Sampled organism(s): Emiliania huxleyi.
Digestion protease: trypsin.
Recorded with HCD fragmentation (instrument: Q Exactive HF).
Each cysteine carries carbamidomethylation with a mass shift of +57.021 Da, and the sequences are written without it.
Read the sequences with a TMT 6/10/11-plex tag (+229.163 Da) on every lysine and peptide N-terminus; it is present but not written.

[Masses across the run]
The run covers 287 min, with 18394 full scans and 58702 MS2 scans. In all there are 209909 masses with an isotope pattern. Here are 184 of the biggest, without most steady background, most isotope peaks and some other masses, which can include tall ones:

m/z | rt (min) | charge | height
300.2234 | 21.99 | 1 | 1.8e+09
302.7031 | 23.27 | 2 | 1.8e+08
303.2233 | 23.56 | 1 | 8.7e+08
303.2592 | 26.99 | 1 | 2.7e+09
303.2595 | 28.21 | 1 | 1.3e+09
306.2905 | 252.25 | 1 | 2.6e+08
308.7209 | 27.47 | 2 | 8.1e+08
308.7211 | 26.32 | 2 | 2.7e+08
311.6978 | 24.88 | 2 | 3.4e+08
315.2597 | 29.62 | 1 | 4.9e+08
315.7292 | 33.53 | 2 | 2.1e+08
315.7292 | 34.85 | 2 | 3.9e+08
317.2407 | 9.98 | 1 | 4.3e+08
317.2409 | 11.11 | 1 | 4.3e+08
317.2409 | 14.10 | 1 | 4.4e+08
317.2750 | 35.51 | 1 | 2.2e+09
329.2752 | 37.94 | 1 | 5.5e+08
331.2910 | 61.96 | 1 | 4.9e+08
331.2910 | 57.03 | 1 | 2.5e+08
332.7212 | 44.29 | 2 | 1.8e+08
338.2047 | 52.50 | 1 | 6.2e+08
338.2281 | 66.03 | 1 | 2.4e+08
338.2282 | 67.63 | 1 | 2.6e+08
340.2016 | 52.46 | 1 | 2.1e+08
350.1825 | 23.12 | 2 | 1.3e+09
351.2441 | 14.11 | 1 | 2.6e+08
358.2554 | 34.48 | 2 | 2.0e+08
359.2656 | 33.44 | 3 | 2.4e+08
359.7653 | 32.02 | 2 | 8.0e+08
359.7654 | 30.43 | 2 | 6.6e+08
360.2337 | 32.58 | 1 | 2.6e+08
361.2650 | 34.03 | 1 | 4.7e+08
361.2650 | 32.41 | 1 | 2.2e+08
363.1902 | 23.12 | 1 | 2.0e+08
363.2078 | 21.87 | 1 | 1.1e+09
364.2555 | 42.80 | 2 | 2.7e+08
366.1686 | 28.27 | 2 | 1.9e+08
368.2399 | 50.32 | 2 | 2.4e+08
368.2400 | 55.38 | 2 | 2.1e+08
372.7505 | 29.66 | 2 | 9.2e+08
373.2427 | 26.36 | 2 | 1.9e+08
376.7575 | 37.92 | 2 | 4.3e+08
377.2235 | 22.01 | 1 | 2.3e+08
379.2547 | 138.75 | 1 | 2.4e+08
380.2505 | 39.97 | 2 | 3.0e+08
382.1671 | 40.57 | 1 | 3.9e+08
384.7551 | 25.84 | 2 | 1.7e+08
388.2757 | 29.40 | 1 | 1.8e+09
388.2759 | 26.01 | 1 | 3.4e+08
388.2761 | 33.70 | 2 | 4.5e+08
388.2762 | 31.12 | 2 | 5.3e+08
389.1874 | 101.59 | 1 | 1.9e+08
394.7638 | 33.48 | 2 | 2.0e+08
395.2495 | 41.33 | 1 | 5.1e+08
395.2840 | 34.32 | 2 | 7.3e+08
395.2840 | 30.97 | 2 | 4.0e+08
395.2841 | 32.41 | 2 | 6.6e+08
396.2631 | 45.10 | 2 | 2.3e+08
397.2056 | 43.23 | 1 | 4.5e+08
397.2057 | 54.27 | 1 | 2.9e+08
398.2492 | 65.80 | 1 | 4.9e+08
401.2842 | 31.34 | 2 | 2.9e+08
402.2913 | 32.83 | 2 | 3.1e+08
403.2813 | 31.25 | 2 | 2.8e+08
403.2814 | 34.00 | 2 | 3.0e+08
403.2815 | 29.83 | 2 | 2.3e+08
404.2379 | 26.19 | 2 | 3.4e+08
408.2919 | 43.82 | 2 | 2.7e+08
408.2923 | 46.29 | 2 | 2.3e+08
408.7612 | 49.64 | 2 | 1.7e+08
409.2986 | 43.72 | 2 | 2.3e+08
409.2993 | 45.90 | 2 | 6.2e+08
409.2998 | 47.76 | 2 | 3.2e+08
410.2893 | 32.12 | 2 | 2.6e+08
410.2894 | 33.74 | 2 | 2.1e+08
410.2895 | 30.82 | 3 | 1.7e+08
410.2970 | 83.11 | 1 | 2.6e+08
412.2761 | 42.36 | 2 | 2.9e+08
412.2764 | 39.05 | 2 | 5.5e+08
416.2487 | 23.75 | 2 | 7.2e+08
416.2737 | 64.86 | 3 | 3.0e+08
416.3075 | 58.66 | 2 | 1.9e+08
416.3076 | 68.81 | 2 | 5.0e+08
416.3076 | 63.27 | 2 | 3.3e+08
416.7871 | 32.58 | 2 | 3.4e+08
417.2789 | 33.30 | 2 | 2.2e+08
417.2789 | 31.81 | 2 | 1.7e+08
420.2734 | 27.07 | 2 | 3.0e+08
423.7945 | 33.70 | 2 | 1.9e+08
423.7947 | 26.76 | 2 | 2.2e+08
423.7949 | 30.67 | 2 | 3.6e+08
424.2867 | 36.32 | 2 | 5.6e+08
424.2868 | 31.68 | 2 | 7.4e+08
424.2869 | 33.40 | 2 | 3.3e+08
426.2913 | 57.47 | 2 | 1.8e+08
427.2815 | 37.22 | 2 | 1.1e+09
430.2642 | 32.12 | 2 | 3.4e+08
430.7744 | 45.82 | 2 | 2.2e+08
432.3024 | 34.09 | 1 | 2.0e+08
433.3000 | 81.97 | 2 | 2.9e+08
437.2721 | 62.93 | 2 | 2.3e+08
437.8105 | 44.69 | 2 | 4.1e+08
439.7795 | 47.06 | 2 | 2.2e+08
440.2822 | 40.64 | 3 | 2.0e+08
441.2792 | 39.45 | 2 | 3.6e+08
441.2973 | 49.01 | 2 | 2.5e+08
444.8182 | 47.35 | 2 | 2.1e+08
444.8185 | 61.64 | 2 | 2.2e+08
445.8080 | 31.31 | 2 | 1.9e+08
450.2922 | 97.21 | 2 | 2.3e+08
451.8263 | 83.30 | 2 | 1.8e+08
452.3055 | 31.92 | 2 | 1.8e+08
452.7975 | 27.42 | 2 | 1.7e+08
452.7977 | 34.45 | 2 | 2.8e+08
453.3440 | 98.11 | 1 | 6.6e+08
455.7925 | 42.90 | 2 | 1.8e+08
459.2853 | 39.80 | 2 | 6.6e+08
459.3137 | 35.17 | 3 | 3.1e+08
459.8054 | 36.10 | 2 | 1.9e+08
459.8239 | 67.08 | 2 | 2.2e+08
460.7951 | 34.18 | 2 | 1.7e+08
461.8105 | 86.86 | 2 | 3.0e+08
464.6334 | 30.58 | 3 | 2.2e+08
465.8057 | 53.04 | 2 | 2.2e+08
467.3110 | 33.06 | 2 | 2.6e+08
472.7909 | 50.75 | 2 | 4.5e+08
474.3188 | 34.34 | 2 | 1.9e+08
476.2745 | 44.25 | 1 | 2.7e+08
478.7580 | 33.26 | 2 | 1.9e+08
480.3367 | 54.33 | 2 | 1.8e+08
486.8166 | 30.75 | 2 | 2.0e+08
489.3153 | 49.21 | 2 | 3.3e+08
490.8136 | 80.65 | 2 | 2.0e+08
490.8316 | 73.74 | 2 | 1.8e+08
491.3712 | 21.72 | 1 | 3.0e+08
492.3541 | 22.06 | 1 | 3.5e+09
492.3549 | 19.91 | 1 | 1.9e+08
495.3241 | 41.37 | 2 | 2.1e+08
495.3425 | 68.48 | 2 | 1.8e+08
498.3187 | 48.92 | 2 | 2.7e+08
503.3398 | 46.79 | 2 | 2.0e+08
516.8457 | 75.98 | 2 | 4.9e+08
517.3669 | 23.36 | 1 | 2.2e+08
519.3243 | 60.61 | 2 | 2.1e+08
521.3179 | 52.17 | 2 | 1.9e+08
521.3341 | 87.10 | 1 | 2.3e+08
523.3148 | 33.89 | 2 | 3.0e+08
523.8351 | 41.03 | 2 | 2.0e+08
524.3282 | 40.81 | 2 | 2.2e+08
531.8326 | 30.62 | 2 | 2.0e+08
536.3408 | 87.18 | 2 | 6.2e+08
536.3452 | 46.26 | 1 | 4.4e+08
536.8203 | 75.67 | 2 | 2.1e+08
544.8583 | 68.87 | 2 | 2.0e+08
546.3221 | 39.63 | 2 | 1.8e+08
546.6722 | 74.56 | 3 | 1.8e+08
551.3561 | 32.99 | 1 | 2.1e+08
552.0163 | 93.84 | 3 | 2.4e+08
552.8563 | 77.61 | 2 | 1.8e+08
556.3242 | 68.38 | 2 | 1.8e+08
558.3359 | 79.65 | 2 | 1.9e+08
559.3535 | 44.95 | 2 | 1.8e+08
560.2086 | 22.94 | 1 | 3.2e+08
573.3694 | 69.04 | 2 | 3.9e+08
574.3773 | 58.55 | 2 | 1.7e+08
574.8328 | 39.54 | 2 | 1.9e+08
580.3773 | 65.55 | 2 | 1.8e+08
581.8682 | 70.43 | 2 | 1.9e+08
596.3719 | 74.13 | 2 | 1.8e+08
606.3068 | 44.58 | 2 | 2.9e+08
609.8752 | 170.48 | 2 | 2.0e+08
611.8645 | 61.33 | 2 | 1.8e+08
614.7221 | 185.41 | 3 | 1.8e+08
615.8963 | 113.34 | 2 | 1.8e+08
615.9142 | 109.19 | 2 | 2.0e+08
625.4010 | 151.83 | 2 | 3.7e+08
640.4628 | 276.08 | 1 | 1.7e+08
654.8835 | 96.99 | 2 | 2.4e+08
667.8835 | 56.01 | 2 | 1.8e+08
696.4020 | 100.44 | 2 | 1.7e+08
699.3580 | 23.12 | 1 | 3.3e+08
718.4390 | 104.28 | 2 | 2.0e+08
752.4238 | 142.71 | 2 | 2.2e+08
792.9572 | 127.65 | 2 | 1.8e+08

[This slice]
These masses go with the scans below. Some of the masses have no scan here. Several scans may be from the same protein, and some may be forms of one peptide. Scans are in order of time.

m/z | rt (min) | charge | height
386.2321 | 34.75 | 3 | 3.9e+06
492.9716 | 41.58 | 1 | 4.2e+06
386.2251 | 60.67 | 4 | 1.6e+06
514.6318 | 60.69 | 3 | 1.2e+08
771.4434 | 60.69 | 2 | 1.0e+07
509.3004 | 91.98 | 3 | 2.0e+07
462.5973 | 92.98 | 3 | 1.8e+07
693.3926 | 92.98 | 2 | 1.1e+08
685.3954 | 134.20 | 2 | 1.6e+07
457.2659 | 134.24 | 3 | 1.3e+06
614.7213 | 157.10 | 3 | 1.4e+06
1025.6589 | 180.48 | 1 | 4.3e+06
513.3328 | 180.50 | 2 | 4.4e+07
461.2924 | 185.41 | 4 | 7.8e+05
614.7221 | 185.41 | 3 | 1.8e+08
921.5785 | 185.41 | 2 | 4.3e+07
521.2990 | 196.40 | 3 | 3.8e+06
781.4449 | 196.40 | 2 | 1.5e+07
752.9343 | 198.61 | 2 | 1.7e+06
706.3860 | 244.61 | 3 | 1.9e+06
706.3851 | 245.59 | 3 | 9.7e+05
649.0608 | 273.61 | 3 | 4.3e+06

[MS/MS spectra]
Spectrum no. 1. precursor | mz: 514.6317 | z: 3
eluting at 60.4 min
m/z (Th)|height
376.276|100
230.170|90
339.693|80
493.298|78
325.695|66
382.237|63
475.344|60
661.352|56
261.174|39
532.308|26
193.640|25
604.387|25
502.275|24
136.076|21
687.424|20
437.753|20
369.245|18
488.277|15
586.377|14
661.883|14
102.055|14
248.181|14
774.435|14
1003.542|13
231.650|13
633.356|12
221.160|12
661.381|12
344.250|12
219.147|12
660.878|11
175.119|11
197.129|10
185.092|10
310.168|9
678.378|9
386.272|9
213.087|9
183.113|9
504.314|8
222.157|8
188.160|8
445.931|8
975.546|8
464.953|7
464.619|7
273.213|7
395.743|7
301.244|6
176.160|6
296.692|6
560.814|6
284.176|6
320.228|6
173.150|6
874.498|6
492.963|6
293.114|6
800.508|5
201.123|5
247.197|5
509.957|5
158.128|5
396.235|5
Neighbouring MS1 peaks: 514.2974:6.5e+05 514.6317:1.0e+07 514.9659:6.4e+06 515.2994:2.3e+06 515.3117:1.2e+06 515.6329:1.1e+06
Rank 1: RYEIM(ox)EVK
P(correct): 0.99
Next best: none found
Peaks accounted for:
102.06 → Imm-E
136.08 → Imm-Y
193.64 → b1^2
230.17 → whole tag
339.69 → b3^2
376.28 → y1
386.27 → b1
396.24 → b4^2
475.34 → y2
488.28 → y6-18^2
493.30 → prec-64^3
532.31 → b2-17
586.38 → y3-18
604.39 → y3
661.35 → b3-17
678.38 → b3
687.42 → y4-64
774.44 → b4-17
800.51 → y5-64
874.50 → b5-64
975.55 → y6-18
1003.54 → b6-64

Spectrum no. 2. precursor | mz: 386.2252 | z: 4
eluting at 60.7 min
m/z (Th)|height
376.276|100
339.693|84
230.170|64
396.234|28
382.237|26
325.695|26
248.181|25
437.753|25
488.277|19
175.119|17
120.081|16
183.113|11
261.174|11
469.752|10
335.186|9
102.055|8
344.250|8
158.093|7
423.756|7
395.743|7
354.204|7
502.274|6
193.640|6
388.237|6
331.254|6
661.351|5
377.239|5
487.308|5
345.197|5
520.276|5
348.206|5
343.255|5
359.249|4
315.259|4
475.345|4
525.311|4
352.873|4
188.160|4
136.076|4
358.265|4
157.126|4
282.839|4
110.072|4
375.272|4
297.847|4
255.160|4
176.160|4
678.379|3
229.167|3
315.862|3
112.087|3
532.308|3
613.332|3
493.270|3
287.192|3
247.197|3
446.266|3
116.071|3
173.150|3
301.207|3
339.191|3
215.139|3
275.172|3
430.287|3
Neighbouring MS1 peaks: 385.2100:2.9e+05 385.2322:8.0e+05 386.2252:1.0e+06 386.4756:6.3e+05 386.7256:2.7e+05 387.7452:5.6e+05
The same neutral mass as scan 1, at another charge and at about the same time. Shared peaks include that scan's b1^2, b3, b3^2, b4^2, y1 and y2.
Rank 1: RYEIM(ox)EVK
P(correct): 0.99
Next best: none found
Peaks accounted for:
102.06 → Imm-E
112.09 → Imm-R-17
136.08 → Imm-Y
193.64 → b1^2
230.17 → whole tag
275.17 → b2^2
339.69 → b3^2
358.27 → y1-18
359.25 → y1-17
376.28 → y1
396.23 → b4^2
423.76 → y5-18^2
469.75 → b5^2
475.35 → y2
488.28 → y6-18^2
532.31 → b2-17
661.35 → b3-17
678.38 → b3

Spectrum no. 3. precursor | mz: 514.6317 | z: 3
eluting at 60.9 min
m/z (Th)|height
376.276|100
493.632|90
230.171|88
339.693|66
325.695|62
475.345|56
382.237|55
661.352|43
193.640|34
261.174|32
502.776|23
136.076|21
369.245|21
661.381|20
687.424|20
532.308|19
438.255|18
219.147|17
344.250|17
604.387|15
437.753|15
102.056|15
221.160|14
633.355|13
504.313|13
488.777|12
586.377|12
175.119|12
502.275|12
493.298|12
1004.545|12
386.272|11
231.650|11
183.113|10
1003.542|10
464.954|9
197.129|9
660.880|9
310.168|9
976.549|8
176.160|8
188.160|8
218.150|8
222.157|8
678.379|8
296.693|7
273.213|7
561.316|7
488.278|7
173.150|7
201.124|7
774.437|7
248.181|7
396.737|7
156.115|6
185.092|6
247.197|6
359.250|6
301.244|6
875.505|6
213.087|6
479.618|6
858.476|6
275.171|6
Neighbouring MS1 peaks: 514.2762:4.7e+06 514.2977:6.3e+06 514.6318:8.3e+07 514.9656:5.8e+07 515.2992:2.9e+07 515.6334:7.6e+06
Same precursor as scan 1. Shared peaks include that scan's b1, b1^2, b3, b3^2, y1, y2 and y3.
Rank 1: RYEIM(ox)EVK
P(correct): 0.99
Next best: none found
Peaks accounted for:
102.06 → Imm-E
136.08 → Imm-Y
193.64 → b1^2
230.17 → whole tag
275.17 → b2^2
339.69 → b3^2
359.25 → y1-17
376.28 → y1
386.27 → b1
475.35 → y2
488.28 → y6-18^2
493.30 → prec-64^3
532.31 → b2-17
586.38 → y3-18
604.39 → y3
661.35 → b3-17
678.38 → b3
687.42 → y4-64
774.44 → b4-17
1003.54 → b6-64
1004.55 → b6-64 isotope

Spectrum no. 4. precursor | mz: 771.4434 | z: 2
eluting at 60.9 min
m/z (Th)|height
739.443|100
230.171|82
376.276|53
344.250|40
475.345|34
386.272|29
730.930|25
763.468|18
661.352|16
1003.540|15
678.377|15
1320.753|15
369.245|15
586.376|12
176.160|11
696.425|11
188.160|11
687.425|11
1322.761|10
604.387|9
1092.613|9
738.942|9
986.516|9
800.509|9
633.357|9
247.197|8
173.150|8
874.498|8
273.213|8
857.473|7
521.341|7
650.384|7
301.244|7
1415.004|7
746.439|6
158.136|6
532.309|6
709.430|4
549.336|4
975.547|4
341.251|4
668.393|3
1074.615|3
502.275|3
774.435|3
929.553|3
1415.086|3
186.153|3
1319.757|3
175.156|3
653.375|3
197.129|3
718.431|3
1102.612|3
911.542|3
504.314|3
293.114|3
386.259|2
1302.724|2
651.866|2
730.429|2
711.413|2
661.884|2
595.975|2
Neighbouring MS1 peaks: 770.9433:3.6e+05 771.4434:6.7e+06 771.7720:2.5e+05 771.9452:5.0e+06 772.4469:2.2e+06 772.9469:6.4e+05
The same neutral mass as scan 2, in a different charge state and at about the same time. The peaks in common include that scan's b3, y1 and y2.
Rank 1: RYEIM(ox)EVK
P(correct): 0.98
Next best: none found
Peaks accounted for:
230.17 → whole tag
376.28 → y1
386.27 → b1
475.35 → y2
521.34 → a2
532.31 → b2-17
549.34 → b2
586.38 → y3-18
604.39 → y3
650.38 → a3
661.35 → b3-17
678.38 → b3
687.43 → y4-64
739.44 → prec-64^2
774.44 → b4-17
800.51 → y5-64
874.50 → b5-64
929.55 → y6-64
975.55 → y6-18
1003.54 → b6-64
1092.61 → y7-64
1102.61 → b7-64

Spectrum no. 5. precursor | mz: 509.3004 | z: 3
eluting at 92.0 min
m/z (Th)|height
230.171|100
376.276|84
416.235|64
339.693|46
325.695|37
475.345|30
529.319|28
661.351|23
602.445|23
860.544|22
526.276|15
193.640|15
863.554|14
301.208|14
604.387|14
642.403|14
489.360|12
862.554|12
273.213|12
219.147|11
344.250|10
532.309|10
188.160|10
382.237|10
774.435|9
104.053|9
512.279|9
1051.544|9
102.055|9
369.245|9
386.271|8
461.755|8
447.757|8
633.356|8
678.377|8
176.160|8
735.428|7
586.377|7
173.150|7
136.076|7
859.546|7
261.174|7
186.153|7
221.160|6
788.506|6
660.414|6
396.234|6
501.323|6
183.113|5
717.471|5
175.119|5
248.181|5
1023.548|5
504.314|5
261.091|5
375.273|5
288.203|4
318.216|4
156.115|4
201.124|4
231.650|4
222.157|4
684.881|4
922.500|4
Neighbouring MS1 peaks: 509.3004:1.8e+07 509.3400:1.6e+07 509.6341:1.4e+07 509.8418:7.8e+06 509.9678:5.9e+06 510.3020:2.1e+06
Relative to scan 2, the neutral mass is about 15.99 Da lighter. Recurring here: scan 2's b1^2, b3, b3^2, b4^2, y1 and y2. Moved by the same mass, divided by the ion's charge: scan 2's b5^2 to 461.76.
Rank 1: RYEIMEVK
P(correct): 0.99
Next best: none found
Peaks accounted for:
102.06 → Imm-E
104.05 → Imm-M
136.08 → Imm-Y
193.64 → b1^2
230.17 → whole tag
339.69 → b3^2
376.28 → y1
386.27 → b1
396.23 → b4^2
461.76 → b5^2
475.35 → y2
526.28 → b6^2
532.31 → b2-17
586.38 → y3-18
604.39 → y3
661.35 → b3-17
678.38 → b3
735.43 → y4
774.44 → b4-17
922.50 → b5
1023.55 → a6
1051.54 → b6

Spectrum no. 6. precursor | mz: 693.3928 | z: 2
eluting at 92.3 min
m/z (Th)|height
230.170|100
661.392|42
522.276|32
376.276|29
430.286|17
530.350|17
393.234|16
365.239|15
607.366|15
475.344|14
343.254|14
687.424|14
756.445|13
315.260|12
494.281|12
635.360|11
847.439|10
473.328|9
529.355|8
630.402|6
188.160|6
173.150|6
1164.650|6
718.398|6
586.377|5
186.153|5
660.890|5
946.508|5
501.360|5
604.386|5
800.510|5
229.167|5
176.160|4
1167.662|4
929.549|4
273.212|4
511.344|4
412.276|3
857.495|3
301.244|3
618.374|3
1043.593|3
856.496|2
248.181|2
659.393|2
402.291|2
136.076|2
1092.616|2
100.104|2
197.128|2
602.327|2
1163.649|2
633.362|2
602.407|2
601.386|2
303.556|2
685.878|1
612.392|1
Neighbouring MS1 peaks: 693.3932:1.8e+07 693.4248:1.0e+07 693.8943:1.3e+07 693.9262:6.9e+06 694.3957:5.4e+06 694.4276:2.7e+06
Against scan 2, the neutral mass is about 156.10 Da lighter. The peaks in common include scan 2's y1 and y2. Moved by the same mass: that scan's b3 to 522.28 (b2 here).
Rank 1: YEIM(ox)EVK
P(correct): 0.98
Next best: none found
Peaks accounted for:
136.08 → Imm-Y
230.17 → whole tag
365.24 → a1
376.28 → y1
393.23 → b1
475.34 → y2
494.28 → a2
522.28 → b2
586.38 → y3-18
604.39 → y3
607.37 → a3
635.36 → b3
661.39 → prec-64^2
687.42 → y4-64
718.40 → b4-64
800.51 → y5-64
847.44 → b5-64
929.55 → y6-64
946.51 → b6-64

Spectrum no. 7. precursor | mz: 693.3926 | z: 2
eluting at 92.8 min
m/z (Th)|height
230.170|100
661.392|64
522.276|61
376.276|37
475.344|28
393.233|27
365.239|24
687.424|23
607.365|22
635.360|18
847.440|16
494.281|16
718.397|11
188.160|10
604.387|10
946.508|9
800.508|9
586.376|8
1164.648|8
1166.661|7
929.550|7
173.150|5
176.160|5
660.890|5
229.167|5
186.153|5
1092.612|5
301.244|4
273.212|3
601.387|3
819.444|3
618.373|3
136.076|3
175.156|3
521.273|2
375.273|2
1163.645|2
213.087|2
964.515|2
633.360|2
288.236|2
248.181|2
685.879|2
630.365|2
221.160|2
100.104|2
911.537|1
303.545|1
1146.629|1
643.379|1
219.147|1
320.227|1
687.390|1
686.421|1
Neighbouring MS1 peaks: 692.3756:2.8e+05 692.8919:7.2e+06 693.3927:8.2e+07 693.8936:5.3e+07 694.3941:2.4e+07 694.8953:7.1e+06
Same precursor as scan 6. The peaks in common include scan 6's b1, b2, b3, y1, y2 and y3.
Rank 1: YEIM(ox)EVK
P(correct): 0.98
Next best: none found
Peaks accounted for:
136.08 → Imm-Y
230.17 → whole tag
365.24 → a1
376.28 → y1
393.23 → b1
475.34 → y2
494.28 → a2
522.28 → b2
586.38 → y3-18
604.39 → y3
607.37 → a3
635.36 → b3
661.39 → prec-64^2
687.42 → y4-64
718.40 → b4-64
800.51 → y5-64
847.44 → b5-64
929.55 → y6-64
946.51 → b6-64

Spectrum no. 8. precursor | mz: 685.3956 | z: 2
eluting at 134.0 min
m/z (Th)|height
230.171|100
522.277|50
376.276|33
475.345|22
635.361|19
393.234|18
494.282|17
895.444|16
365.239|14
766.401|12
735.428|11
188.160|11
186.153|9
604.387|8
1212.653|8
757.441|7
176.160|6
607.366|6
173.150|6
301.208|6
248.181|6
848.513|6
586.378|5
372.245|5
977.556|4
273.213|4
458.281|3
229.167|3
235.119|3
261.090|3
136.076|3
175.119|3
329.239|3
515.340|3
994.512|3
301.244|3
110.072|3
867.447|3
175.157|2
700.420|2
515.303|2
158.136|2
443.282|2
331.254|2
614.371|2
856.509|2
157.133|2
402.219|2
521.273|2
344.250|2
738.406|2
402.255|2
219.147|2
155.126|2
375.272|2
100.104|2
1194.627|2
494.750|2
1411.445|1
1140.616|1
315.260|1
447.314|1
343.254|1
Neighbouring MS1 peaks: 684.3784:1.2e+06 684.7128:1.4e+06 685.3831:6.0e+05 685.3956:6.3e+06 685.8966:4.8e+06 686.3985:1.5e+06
Compared with scan 7, the neutral mass is about 15.99 Da lighter. The peaks in common include scan 7's b1, b2, b3, y1, y2 and y3.
Rank 1: YEIMEVK
P(correct): 0.99
Next best: none found
Peaks accounted for:
136.08 → Imm-Y
230.17 → whole tag
261.09 → internal-ME
365.24 → a1
376.28 → y1
393.23 → b1
475.35 → y2
494.28 → a2
522.28 → b2
586.38 → y3-18
604.39 → y3
607.37 → a3
635.36 → b3
735.43 → y4
738.41 → a4
766.40 → b4
848.51 → y5
867.45 → a5
895.44 → b5
977.56 → y6
994.51 → b6

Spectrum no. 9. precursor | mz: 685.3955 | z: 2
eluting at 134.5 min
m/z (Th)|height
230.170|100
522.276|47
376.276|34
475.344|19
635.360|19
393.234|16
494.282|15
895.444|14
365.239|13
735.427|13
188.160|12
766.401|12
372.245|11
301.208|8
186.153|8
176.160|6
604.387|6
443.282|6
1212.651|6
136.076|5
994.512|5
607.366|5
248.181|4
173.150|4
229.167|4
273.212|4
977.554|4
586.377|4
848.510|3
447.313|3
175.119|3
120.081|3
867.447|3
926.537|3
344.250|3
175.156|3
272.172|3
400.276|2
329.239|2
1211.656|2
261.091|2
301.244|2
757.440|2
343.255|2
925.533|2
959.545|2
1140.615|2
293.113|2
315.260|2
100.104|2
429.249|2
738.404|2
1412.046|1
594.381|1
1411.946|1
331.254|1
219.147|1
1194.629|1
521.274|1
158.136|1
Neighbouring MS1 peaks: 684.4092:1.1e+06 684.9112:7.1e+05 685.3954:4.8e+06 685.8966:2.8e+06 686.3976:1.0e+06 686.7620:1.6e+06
Same precursor as scan 8. The peaks in common include scan 8's b5, b6, y1, y2, y3, y4, y5 and y6.
Rank 1: YEIMEVK
P(correct): 0.99
Next best: none found
Peaks accounted for:
136.08 → Imm-Y
230.17 → whole tag
261.09 → internal-ME
365.24 → a1
376.28 → y1
393.23 → b1
475.34 → y2
494.28 → a2
522.28 → b2
586.38 → y3-18
604.39 → y3
607.37 → a3
635.36 → b3
735.43 → y4
738.40 → a4
766.40 → b4
848.51 → y5
867.45 → a5
895.44 → b5
959.55 → y6-18
977.55 → y6
994.51 → b6

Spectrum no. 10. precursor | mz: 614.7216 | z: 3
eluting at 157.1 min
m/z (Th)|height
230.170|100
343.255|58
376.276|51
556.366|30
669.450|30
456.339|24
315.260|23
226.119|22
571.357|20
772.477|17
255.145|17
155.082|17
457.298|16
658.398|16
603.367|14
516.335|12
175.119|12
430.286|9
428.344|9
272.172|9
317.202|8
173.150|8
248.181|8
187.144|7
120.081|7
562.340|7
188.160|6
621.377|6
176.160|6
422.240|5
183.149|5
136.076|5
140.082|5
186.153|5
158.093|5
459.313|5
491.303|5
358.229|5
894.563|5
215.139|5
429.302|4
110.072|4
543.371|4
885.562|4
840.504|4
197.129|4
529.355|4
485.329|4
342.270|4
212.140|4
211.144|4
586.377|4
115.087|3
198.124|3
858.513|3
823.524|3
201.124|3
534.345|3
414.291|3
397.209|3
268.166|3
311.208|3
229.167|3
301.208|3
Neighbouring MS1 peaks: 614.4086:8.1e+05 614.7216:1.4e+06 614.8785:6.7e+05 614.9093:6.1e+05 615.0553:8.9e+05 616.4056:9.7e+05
Rank 1: AGVVLPGALTLSGTK
P(correct): 0.99
Next best: none found
Peaks accounted for:
226.12 → internal-PGA
230.17 → whole tag
268.17 → internal-LPG
301.21 → b1
358.23 → b2
376.28 → y1
429.30 → a3
457.30 → b3
459.31 → y2-18
516.34 → y3-18
534.35 → y3
556.37 → b4
603.37 → y4-18
621.38 → y4
669.45 → b5
823.52 → b7
894.56 → b8

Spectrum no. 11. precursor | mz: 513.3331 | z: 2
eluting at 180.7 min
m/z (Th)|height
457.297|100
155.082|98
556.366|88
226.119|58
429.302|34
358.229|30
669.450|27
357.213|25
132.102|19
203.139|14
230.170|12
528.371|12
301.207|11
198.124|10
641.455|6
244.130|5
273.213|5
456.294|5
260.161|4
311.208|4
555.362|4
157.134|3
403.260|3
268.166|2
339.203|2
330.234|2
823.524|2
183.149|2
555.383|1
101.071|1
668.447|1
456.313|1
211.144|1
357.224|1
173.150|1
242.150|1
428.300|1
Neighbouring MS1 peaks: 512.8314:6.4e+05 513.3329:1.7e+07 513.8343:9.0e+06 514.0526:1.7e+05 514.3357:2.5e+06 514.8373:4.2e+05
Against scan 10, this peptide measures about 816.49 Da lighter. Recurring here: that scan's b1, b2, b3, b4, b5 and b7.
Rank 1: AGVVLPGAL
P(correct): 0.99
Next best: none found
Peaks accounted for:
132.10 → y1
155.08 → internal-PG
183.15 → internal-LP-28
203.14 → y2
211.14 → internal-LP
226.12 → internal-PGA
230.17 → whole tag
242.15 → y3-18
260.16 → y3
268.17 → internal-LPG
273.21 → a1
301.21 → b1
330.23 → a2
339.20 → y4-18
357.21 → y4
358.23 → b2
429.30 → a3
457.30 → b3
528.37 → a4
556.37 → b4
641.46 → a5
669.45 → b5
823.52 → b7

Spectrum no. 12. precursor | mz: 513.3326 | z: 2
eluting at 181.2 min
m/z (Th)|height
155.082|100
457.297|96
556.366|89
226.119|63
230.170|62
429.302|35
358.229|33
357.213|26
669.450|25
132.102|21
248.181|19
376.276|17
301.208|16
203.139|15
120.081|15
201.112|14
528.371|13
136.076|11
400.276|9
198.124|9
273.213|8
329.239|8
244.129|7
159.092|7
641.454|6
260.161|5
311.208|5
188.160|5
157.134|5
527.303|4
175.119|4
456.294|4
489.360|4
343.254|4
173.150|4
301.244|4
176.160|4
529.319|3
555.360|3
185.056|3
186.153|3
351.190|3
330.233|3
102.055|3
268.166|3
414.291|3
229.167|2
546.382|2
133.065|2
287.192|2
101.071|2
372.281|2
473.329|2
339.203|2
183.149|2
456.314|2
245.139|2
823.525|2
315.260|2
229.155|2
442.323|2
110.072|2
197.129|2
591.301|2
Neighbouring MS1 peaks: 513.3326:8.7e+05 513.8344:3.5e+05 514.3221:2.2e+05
Same precursor as scan 11. The peaks in common include that scan's b3, b4, b5, b7, y1, y2, y3 and y4.
Rank 1: AGVVLPGAL
P(correct): 0.99
Next best: none found
Peaks accounted for:
132.10 → y1
155.08 → internal-PG
203.14 → y2
226.12 → internal-PGA
230.17 → whole tag
260.16 → y3
268.17 → internal-LPG
273.21 → a1
301.21 → b1
330.23 → a2
339.20 → y4-18
357.21 → y4
358.23 → b2
429.30 → a3
457.30 → b3
528.37 → a4
556.37 → b4
641.45 → a5
669.45 → b5
823.53 → b7

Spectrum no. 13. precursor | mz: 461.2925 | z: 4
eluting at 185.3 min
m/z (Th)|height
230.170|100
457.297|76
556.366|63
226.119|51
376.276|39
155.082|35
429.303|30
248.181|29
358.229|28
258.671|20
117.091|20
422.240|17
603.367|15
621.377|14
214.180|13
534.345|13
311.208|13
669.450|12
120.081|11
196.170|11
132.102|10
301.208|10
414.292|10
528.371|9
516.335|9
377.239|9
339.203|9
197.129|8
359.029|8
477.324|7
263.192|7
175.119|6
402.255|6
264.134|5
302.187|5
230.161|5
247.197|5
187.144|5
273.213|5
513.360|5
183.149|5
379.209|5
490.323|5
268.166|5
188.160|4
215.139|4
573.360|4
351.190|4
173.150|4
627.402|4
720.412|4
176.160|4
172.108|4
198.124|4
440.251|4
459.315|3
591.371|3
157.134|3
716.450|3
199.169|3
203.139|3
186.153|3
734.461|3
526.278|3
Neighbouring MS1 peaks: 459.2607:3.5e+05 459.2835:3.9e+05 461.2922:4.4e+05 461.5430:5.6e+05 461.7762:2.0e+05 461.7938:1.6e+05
The same neutral mass as scan 10, at another charge, but 28 min later. Recurring here: scan 10's b1, b2, b3, b4, b5, y1, y3 and y4.
Rank 1: AGVVLPGALTLSGTK
P(correct): 0.99
Next best: none found
Peaks accounted for:
155.08 → internal-PG
187.14 → internal-LT-28
197.13 → internal-LT-18
215.14 → internal-LT
226.12 → internal-PGA
230.16 → y2-18^2
230.17 → whole tag
258.67 → y3-18^2
268.17 → internal-LPG
273.21 → a1
301.21 → b1
302.19 → y4-18^2
339.20 → internal-LPGA
358.23 → b2
376.28 → y1
429.30 → a3
440.25 → internal-PGALT
457.30 → b3
459.32 → y2-18
477.32 → y2
516.34 → y3-18
528.37 → a4
534.35 → y3
556.37 → b4
603.37 → y4-18
621.38 → y4
669.45 → b5
716.45 → y5-18
734.46 → y5

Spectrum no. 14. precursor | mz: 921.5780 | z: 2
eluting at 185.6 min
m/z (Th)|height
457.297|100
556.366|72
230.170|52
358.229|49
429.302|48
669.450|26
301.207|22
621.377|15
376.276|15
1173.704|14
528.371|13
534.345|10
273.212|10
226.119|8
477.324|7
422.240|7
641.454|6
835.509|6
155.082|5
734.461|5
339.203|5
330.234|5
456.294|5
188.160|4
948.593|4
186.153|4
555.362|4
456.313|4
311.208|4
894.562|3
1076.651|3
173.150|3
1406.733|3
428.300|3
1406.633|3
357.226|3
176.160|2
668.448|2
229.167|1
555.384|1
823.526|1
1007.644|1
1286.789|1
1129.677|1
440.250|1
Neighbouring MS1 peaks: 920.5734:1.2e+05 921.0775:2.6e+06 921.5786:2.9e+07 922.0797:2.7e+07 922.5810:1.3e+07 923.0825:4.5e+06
Same neutral mass as scan 13, in a different charge state and at about the same time. Recurring here: that scan's b3, b4, b5, y1, y2, y3, y4 and y5.
Rank 1: AGVVLPGALTLSGTK
P(correct): 0.99
Next best: none found
Peaks accounted for:
155.08 → internal-PG
226.12 → internal-PGA
230.17 → whole tag
273.21 → a1
301.21 → b1
330.23 → a2
339.20 → internal-LPGA
358.23 → b2
376.28 → y1
429.30 → a3
440.25 → internal-PGALT
457.30 → b3
477.32 → y2
528.37 → a4
534.35 → y3
556.37 → b4
621.38 → y4
641.45 → a5
669.45 → b5
734.46 → y5
823.53 → b7
835.51 → y6
894.56 → b8
948.59 → y7
1007.64 → b9
1076.65 → y9
1173.70 → y10
1286.79 → y11

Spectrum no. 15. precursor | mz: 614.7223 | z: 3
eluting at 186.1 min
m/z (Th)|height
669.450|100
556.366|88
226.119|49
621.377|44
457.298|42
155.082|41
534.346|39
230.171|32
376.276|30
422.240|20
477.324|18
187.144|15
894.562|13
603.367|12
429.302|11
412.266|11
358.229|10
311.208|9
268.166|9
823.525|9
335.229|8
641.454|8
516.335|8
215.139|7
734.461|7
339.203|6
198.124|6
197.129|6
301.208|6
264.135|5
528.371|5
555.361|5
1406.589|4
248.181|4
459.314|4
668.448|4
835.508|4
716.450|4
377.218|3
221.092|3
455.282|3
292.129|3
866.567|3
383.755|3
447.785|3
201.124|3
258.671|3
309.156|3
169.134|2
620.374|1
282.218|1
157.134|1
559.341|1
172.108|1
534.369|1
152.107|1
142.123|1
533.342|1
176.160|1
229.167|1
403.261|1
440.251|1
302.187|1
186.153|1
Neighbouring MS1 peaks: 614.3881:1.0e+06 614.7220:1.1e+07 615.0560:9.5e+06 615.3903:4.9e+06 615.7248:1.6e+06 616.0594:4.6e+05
The same precursor as scan 10, but 29 min later. The peaks in common include that scan's b3, b4, b5, b7, b8, y1, y3 and y4.
Rank 1: AGVVLPGALTLSGTK
P(correct): 0.99
Next best: none found
Peaks accounted for:
155.08 → internal-PG
187.14 → internal-LT-28
197.13 → internal-LT-18
201.12 → internal-LS
215.14 → internal-LT
226.12 → internal-PGA
230.17 → whole tag
258.67 → y3-18^2
268.17 → internal-LPG
301.21 → b1
302.19 → y4-18^2
339.20 → internal-LPGA
358.23 → b2
376.28 → y1
429.30 → a3
440.25 → internal-PGALT
457.30 → b3
459.31 → y2-18
477.32 → y2
516.34 → y3-18
528.37 → a4
534.35 → y3
556.37 → b4
603.37 → y4-18
621.38 → y4
641.45 → a5
669.45 → b5
716.45 → y5-18
734.46 → y5
823.53 → b7
835.51 → y6
866.57 → a8
894.56 → b8

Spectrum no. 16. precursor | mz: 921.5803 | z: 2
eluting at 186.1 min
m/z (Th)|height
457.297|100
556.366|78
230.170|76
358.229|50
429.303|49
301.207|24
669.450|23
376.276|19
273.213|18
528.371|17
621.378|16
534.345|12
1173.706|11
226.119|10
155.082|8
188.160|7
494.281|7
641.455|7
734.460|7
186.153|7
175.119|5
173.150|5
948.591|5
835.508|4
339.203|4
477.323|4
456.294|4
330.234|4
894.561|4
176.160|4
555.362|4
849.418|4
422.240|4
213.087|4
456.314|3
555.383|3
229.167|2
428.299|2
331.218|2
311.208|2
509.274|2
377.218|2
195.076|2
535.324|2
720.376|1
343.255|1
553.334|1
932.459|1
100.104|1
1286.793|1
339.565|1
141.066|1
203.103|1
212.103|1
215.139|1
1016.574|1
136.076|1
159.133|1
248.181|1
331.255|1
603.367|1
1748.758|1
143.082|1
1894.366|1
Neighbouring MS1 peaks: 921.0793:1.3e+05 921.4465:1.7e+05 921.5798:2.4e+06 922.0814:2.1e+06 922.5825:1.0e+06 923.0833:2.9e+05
The same neutral mass as scan 15, at another charge and at about the same time. The peaks in common include that scan's b5, b8, y1, y2, y3, y4, y5 and y6.
Rank 1: AGVVLPGALTLSGTK
P(correct): 0.99
Next best: none found
Peaks accounted for:
155.08 → internal-PG
215.14 → internal-LT
226.12 → internal-PGA
230.17 → whole tag
273.21 → a1
301.21 → b1
330.23 → a2
339.20 → internal-LPGA
358.23 → b2
376.28 → y1
429.30 → a3
457.30 → b3
477.32 → y2
528.37 → a4
534.35 → y3
553.33 → internal-PGALTL
556.37 → b4
603.37 → y4-18
621.38 → y4
641.46 → a5
669.45 → b5
734.46 → y5
835.51 → y6
894.56 → b8
948.59 → y7
1173.71 → y10
1286.79 → y11

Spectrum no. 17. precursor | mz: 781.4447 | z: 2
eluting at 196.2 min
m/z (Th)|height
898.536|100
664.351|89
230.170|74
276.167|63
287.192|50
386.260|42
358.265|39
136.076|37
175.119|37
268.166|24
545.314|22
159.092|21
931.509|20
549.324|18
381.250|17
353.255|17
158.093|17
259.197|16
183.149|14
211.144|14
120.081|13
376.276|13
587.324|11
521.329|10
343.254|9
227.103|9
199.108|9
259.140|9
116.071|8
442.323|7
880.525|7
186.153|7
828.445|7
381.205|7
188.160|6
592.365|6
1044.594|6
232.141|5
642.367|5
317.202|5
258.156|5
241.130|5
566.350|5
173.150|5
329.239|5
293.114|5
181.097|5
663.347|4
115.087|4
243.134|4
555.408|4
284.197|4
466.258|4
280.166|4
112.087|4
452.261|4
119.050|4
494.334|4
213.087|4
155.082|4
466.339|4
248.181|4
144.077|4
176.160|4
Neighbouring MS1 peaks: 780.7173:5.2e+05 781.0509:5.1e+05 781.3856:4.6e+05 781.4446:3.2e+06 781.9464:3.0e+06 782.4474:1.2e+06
Rank 1: GVYDPLGLIETR
P(correct): 0.99
Next best: none found
Peaks accounted for:
112.09 → Imm-R-17
136.08 → Imm-Y
158.09 → y1-17
175.12 → y1
183.15 → internal-PL-28
211.14 → internal-PL
213.09 → internal-DP
230.17 → whole tag
243.13 → internal-IE
258.16 → y2-18
259.14 → y2-17
259.20 → a1
268.17 → internal-PLG
276.17 → y2
284.20 → internal-LGL
287.19 → b1
358.27 → a2
381.25 → internal-PLGL
386.26 → b2
494.33 → internal-PLGLI
521.33 → a3
549.32 → b3
664.35 → b4
880.53 → y8-18
898.54 → y8
931.51 → b7
1044.59 → b8

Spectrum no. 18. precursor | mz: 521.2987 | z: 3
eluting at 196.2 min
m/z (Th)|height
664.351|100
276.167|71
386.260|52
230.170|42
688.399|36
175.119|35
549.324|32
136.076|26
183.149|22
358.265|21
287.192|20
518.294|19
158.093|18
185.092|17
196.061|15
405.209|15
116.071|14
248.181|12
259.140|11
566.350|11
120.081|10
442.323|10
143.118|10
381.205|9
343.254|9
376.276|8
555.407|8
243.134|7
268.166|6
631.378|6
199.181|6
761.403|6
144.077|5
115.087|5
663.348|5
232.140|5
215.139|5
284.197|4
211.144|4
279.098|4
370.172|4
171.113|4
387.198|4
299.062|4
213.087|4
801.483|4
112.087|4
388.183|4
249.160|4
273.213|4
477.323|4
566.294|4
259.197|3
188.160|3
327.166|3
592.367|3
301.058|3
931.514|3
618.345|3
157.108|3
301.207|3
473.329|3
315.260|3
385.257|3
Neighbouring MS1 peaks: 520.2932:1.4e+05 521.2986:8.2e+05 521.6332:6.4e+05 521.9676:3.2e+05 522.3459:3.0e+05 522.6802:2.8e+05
Same neutral mass as scan 17, in a different charge state and at about the same time. The peaks in common include scan 17's b1, b2, b3, b4, b7, y1 and y2.
Rank 1: GVYDPLGLIETR
P(correct): 0.99
Next best: none found
Peaks accounted for:
112.09 → Imm-R-17
136.08 → Imm-Y
143.12 → internal-LG-28
157.11 → y1-18
158.09 → y1-17
171.11 → internal-LG
175.12 → y1
183.15 → internal-PL-28
185.09 → internal-DP-28
211.14 → internal-PL
213.09 → internal-DP
215.14 → internal-IE-28
230.17 → whole tag
243.13 → internal-IE
259.14 → y2-17
259.20 → a1
268.17 → internal-PLG
276.17 → y2
279.10 → internal-YD
284.20 → internal-LGL
287.19 → b1
358.27 → a2
386.26 → b2
387.20 → y3-18
388.18 → y3-17
405.21 → y3
518.29 → y4
549.32 → b3
631.38 → y5
664.35 → b4
688.40 → y6
761.40 → b5
801.48 → y7
931.51 → b7

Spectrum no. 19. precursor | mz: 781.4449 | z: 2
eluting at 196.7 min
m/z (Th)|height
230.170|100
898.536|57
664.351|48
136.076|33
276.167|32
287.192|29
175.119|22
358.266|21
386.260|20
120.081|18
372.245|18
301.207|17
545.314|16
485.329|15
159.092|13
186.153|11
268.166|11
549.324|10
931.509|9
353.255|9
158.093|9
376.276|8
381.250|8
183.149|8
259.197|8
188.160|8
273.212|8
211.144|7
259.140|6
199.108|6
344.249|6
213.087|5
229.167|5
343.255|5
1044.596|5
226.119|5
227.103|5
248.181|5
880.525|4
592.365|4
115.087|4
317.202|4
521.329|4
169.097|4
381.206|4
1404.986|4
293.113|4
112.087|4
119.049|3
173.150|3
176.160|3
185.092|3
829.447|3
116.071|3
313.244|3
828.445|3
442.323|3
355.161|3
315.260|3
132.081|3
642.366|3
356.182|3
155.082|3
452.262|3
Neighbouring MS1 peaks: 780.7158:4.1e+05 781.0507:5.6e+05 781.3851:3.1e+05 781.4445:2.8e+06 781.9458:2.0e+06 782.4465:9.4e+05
The same precursor as scan 17. Recurring here: scan 17's b2, b3, b4, b7, b8, y1, y2 and y8.
Rank 1: GVYDPLGLIETR
P(correct): 0.99
Next best: none found
Peaks accounted for:
112.09 → Imm-R-17
136.08 → Imm-Y
158.09 → y1-17
175.12 → y1
183.15 → internal-PL-28
185.09 → internal-DP-28
211.14 → internal-PL
213.09 → internal-DP
230.17 → whole tag
259.14 → y2-17
259.20 → a1
268.17 → internal-PLG
276.17 → y2
287.19 → b1
358.27 → a2
381.25 → internal-PLGL
386.26 → b2
521.33 → a3
549.32 → b3
664.35 → b4
880.53 → y8-18
898.54 → y8
931.51 → b7
1044.60 → b8

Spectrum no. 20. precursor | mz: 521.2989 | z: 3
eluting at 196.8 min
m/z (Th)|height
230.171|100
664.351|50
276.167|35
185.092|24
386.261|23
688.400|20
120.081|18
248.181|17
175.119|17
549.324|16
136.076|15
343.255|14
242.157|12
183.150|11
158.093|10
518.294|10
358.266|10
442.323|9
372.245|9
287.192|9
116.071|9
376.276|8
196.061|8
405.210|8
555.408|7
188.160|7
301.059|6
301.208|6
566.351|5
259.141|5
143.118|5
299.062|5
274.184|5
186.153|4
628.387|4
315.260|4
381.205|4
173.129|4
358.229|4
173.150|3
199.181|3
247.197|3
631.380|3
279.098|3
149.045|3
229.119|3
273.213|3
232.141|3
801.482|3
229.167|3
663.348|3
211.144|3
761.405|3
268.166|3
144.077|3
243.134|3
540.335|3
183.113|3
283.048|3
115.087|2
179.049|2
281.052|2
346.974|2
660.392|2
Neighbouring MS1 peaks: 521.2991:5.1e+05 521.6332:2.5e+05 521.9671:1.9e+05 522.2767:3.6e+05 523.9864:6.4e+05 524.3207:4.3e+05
Same neutral mass as scan 17, at another charge. Recurring here: scan 17's b1, b2, b3, b4, y1 and y2.
Rank 1: GVYDPLGLIETR
P(correct): 0.99
Next best: none found
Peaks accounted for:
136.08 → Imm-Y
158.09 → y1-17
175.12 → y1
230.17 → whole tag
259.14 → y2-17
268.17 → internal-PLG
276.17 → y2
287.19 → b1
358.27 → a2
386.26 → b2
405.21 → y3
518.29 → y4
549.32 → b3
631.38 → y5
664.35 → b4
688.40 → y6
761.41 → b5
801.48 → y7

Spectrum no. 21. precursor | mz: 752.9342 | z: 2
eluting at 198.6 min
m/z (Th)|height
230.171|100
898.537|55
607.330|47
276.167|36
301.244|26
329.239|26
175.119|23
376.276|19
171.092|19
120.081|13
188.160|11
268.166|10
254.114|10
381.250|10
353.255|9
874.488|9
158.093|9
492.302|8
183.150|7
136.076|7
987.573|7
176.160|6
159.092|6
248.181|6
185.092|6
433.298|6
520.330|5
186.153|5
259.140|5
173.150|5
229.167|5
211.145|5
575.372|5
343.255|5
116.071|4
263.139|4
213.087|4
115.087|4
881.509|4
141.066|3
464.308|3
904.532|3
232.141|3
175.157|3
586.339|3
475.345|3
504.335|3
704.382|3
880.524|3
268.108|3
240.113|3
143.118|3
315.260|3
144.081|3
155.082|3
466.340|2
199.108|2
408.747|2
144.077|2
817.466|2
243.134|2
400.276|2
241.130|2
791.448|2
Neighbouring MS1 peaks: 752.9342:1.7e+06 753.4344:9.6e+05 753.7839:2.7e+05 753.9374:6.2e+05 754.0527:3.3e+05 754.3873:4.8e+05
Compared with scan 18, this peptide measures about 57.02 Da lighter. The peaks in common include scan 18's y1 and y2. Moved by the same mass: scan 18's b2 to 329.24 (b1 here), b3 to 492.30 (b2 here), b4 to 607.33 (b3 here), b5 to 704.38 (b4 here), b7 to 874.49 (b6 here).
Rank 1: VYDPLGLIETR
P(correct): 0.99
Next best: none found
Peaks accounted for:
136.08 → Imm-Y
158.09 → y1-17
175.12 → y1
183.15 → internal-PL-28
185.09 → internal-DP-28
211.15 → internal-PL
213.09 → internal-DP
230.17 → whole tag
243.13 → internal-IE
259.14 → y2-17
268.17 → internal-PLG
276.17 → y2
301.24 → a1
329.24 → b1
381.25 → internal-PLGL
464.31 → a2
492.30 → b2
607.33 → b3
704.38 → b4
817.47 → b5
874.49 → b6
880.52 → y8-18
881.51 → y8-17
898.54 → y8
987.57 → b7

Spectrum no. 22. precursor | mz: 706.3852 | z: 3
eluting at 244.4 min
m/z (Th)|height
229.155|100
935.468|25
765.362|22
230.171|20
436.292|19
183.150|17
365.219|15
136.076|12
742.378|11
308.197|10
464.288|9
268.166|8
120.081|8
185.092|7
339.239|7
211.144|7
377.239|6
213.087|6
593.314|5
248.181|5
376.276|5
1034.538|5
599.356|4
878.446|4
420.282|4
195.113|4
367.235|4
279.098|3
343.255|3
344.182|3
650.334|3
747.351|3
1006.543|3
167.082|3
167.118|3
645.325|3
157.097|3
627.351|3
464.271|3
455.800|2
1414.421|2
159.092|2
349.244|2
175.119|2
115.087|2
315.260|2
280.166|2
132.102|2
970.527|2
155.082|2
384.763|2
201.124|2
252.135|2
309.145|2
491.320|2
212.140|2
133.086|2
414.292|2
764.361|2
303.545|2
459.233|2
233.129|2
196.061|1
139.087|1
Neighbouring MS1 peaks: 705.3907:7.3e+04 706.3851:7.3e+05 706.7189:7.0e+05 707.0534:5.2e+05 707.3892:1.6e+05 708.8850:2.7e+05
Rank 1: FSEGDIGVLPPLGVYDPL
P(correct): 0.50
Next best: FSEGDLGVLPPLGVYDPL, 0.50
Peaks accounted for (best match):
120.08 → Imm-F
132.10 → y1
136.08 → Imm-Y
157.10 → internal-GV
167.12 → internal-PP-28
185.09 → internal-DP-28
195.11 → internal-PP
211.14 → y2-18
213.09 → internal-DP
229.16 → y2
230.17 → whole tag
268.17 → internal-PLG
279.10 → internal-YD
308.20 → internal-LPP
344.18 → y3
349.24 → a1
365.22 → internal-PPLG
367.24 → internal-GVLP
377.24 → b1
464.27 → b2
464.29 → internal-PPLGV
593.31 → b3
627.35 → internal-PPLGVY
645.33 → y6-18
650.33 → b4
747.35 → b5-18
765.36 → b5
878.45 → b6
935.47 → b7
970.53 → y9
1006.54 → a8
1034.54 → b8

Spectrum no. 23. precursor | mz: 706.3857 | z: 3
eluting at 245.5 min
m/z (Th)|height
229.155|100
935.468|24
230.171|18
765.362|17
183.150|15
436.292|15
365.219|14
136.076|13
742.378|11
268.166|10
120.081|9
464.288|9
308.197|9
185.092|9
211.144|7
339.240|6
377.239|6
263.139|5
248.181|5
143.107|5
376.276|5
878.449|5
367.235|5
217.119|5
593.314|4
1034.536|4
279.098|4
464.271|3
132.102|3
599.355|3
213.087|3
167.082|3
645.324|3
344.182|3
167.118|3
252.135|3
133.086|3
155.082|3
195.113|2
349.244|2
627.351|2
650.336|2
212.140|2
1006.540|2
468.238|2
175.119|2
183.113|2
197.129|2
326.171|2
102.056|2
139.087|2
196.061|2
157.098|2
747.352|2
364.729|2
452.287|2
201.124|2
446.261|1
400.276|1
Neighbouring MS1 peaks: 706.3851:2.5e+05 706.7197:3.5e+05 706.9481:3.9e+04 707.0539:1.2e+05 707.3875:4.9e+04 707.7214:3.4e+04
Rank 1: FSEGDIGVLPPLGVYDPL
P(correct): 0.50
Next best: FSEGDLGVLPPLGVYDPL, 0.50
Peaks accounted for (best match):
102.06 → Imm-E
120.08 → Imm-F
132.10 → y1
136.08 → Imm-Y
157.10 → internal-GV
167.12 → internal-PP-28
185.09 → internal-DP-28
195.11 → internal-PP
211.14 → y2-18
213.09 → internal-DP
229.16 → y2
230.17 → whole tag
263.14 → internal-VY
268.17 → internal-PLG
279.10 → internal-YD
308.20 → internal-LPP
326.17 → y3-18
344.18 → y3
349.24 → a1
365.22 → internal-PPLG
367.24 → internal-GVLP
377.24 → b1
446.26 → b2-18
464.27 → b2
464.29 → internal-PPLGV
593.31 → b3
627.35 → internal-PPLGVY
645.32 → y6-18
650.34 → b4
747.35 → b5-18
765.36 → b5
878.45 → b6
935.47 → b7
1006.54 → a8
1034.54 → b8

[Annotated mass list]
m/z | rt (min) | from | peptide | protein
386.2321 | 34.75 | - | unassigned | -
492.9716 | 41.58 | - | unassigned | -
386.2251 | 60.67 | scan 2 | RYEIM(ox)EVK | Lhcf32
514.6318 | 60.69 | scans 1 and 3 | RYEIM(ox)EVK | Lhcf32
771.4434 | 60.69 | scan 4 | RYEIM(ox)EVK | Lhcf32
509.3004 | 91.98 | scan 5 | RYEIMEVK | Lhcf32
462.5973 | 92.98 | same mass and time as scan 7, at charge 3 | YEIM(ox)EVK | Lhcf32
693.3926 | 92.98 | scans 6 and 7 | YEIM(ox)EVK | Lhcf32
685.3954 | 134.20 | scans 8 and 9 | YEIMEVK | Lhcf32
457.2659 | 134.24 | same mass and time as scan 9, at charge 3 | YEIMEVK | Lhcf32
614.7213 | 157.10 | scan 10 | AGVVLPGALTLSGTK | Lhcf32
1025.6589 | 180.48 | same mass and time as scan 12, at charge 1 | AGVVLPGAL | Lhcf32
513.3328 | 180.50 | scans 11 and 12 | AGVVLPGAL | Lhcf32
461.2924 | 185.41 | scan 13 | AGVVLPGALTLSGTK | Lhcf32
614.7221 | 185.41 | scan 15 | AGVVLPGALTLSGTK | Lhcf32
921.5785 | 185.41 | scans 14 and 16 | AGVVLPGALTLSGTK | Lhcf32
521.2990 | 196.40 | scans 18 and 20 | GVYDPLGLIETR | Lhcf32
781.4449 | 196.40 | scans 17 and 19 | GVYDPLGLIETR | Lhcf32
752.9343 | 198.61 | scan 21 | VYDPLGLIETR | Lhcf32
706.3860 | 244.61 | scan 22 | FSEGDIGVLPPLGVYDPL (I or L uncertain) | Lhcf32
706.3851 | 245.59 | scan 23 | FSEGDIGVLPPLGVYDPL (I or L uncertain) | Lhcf32
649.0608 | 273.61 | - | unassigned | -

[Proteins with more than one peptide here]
- Scans 1, 2, 3, 4, 5, 6, 7, 8, 9, 10, 11, 12, 13, 14, 15, 16, 17, 18, 19, 20, 21, 22 and 23: 7 peptides of Light harvesting protein (Lhcf32, R1CP00). These scans cover residues 33-56, 60-67 and 84-98 of its 221 residues.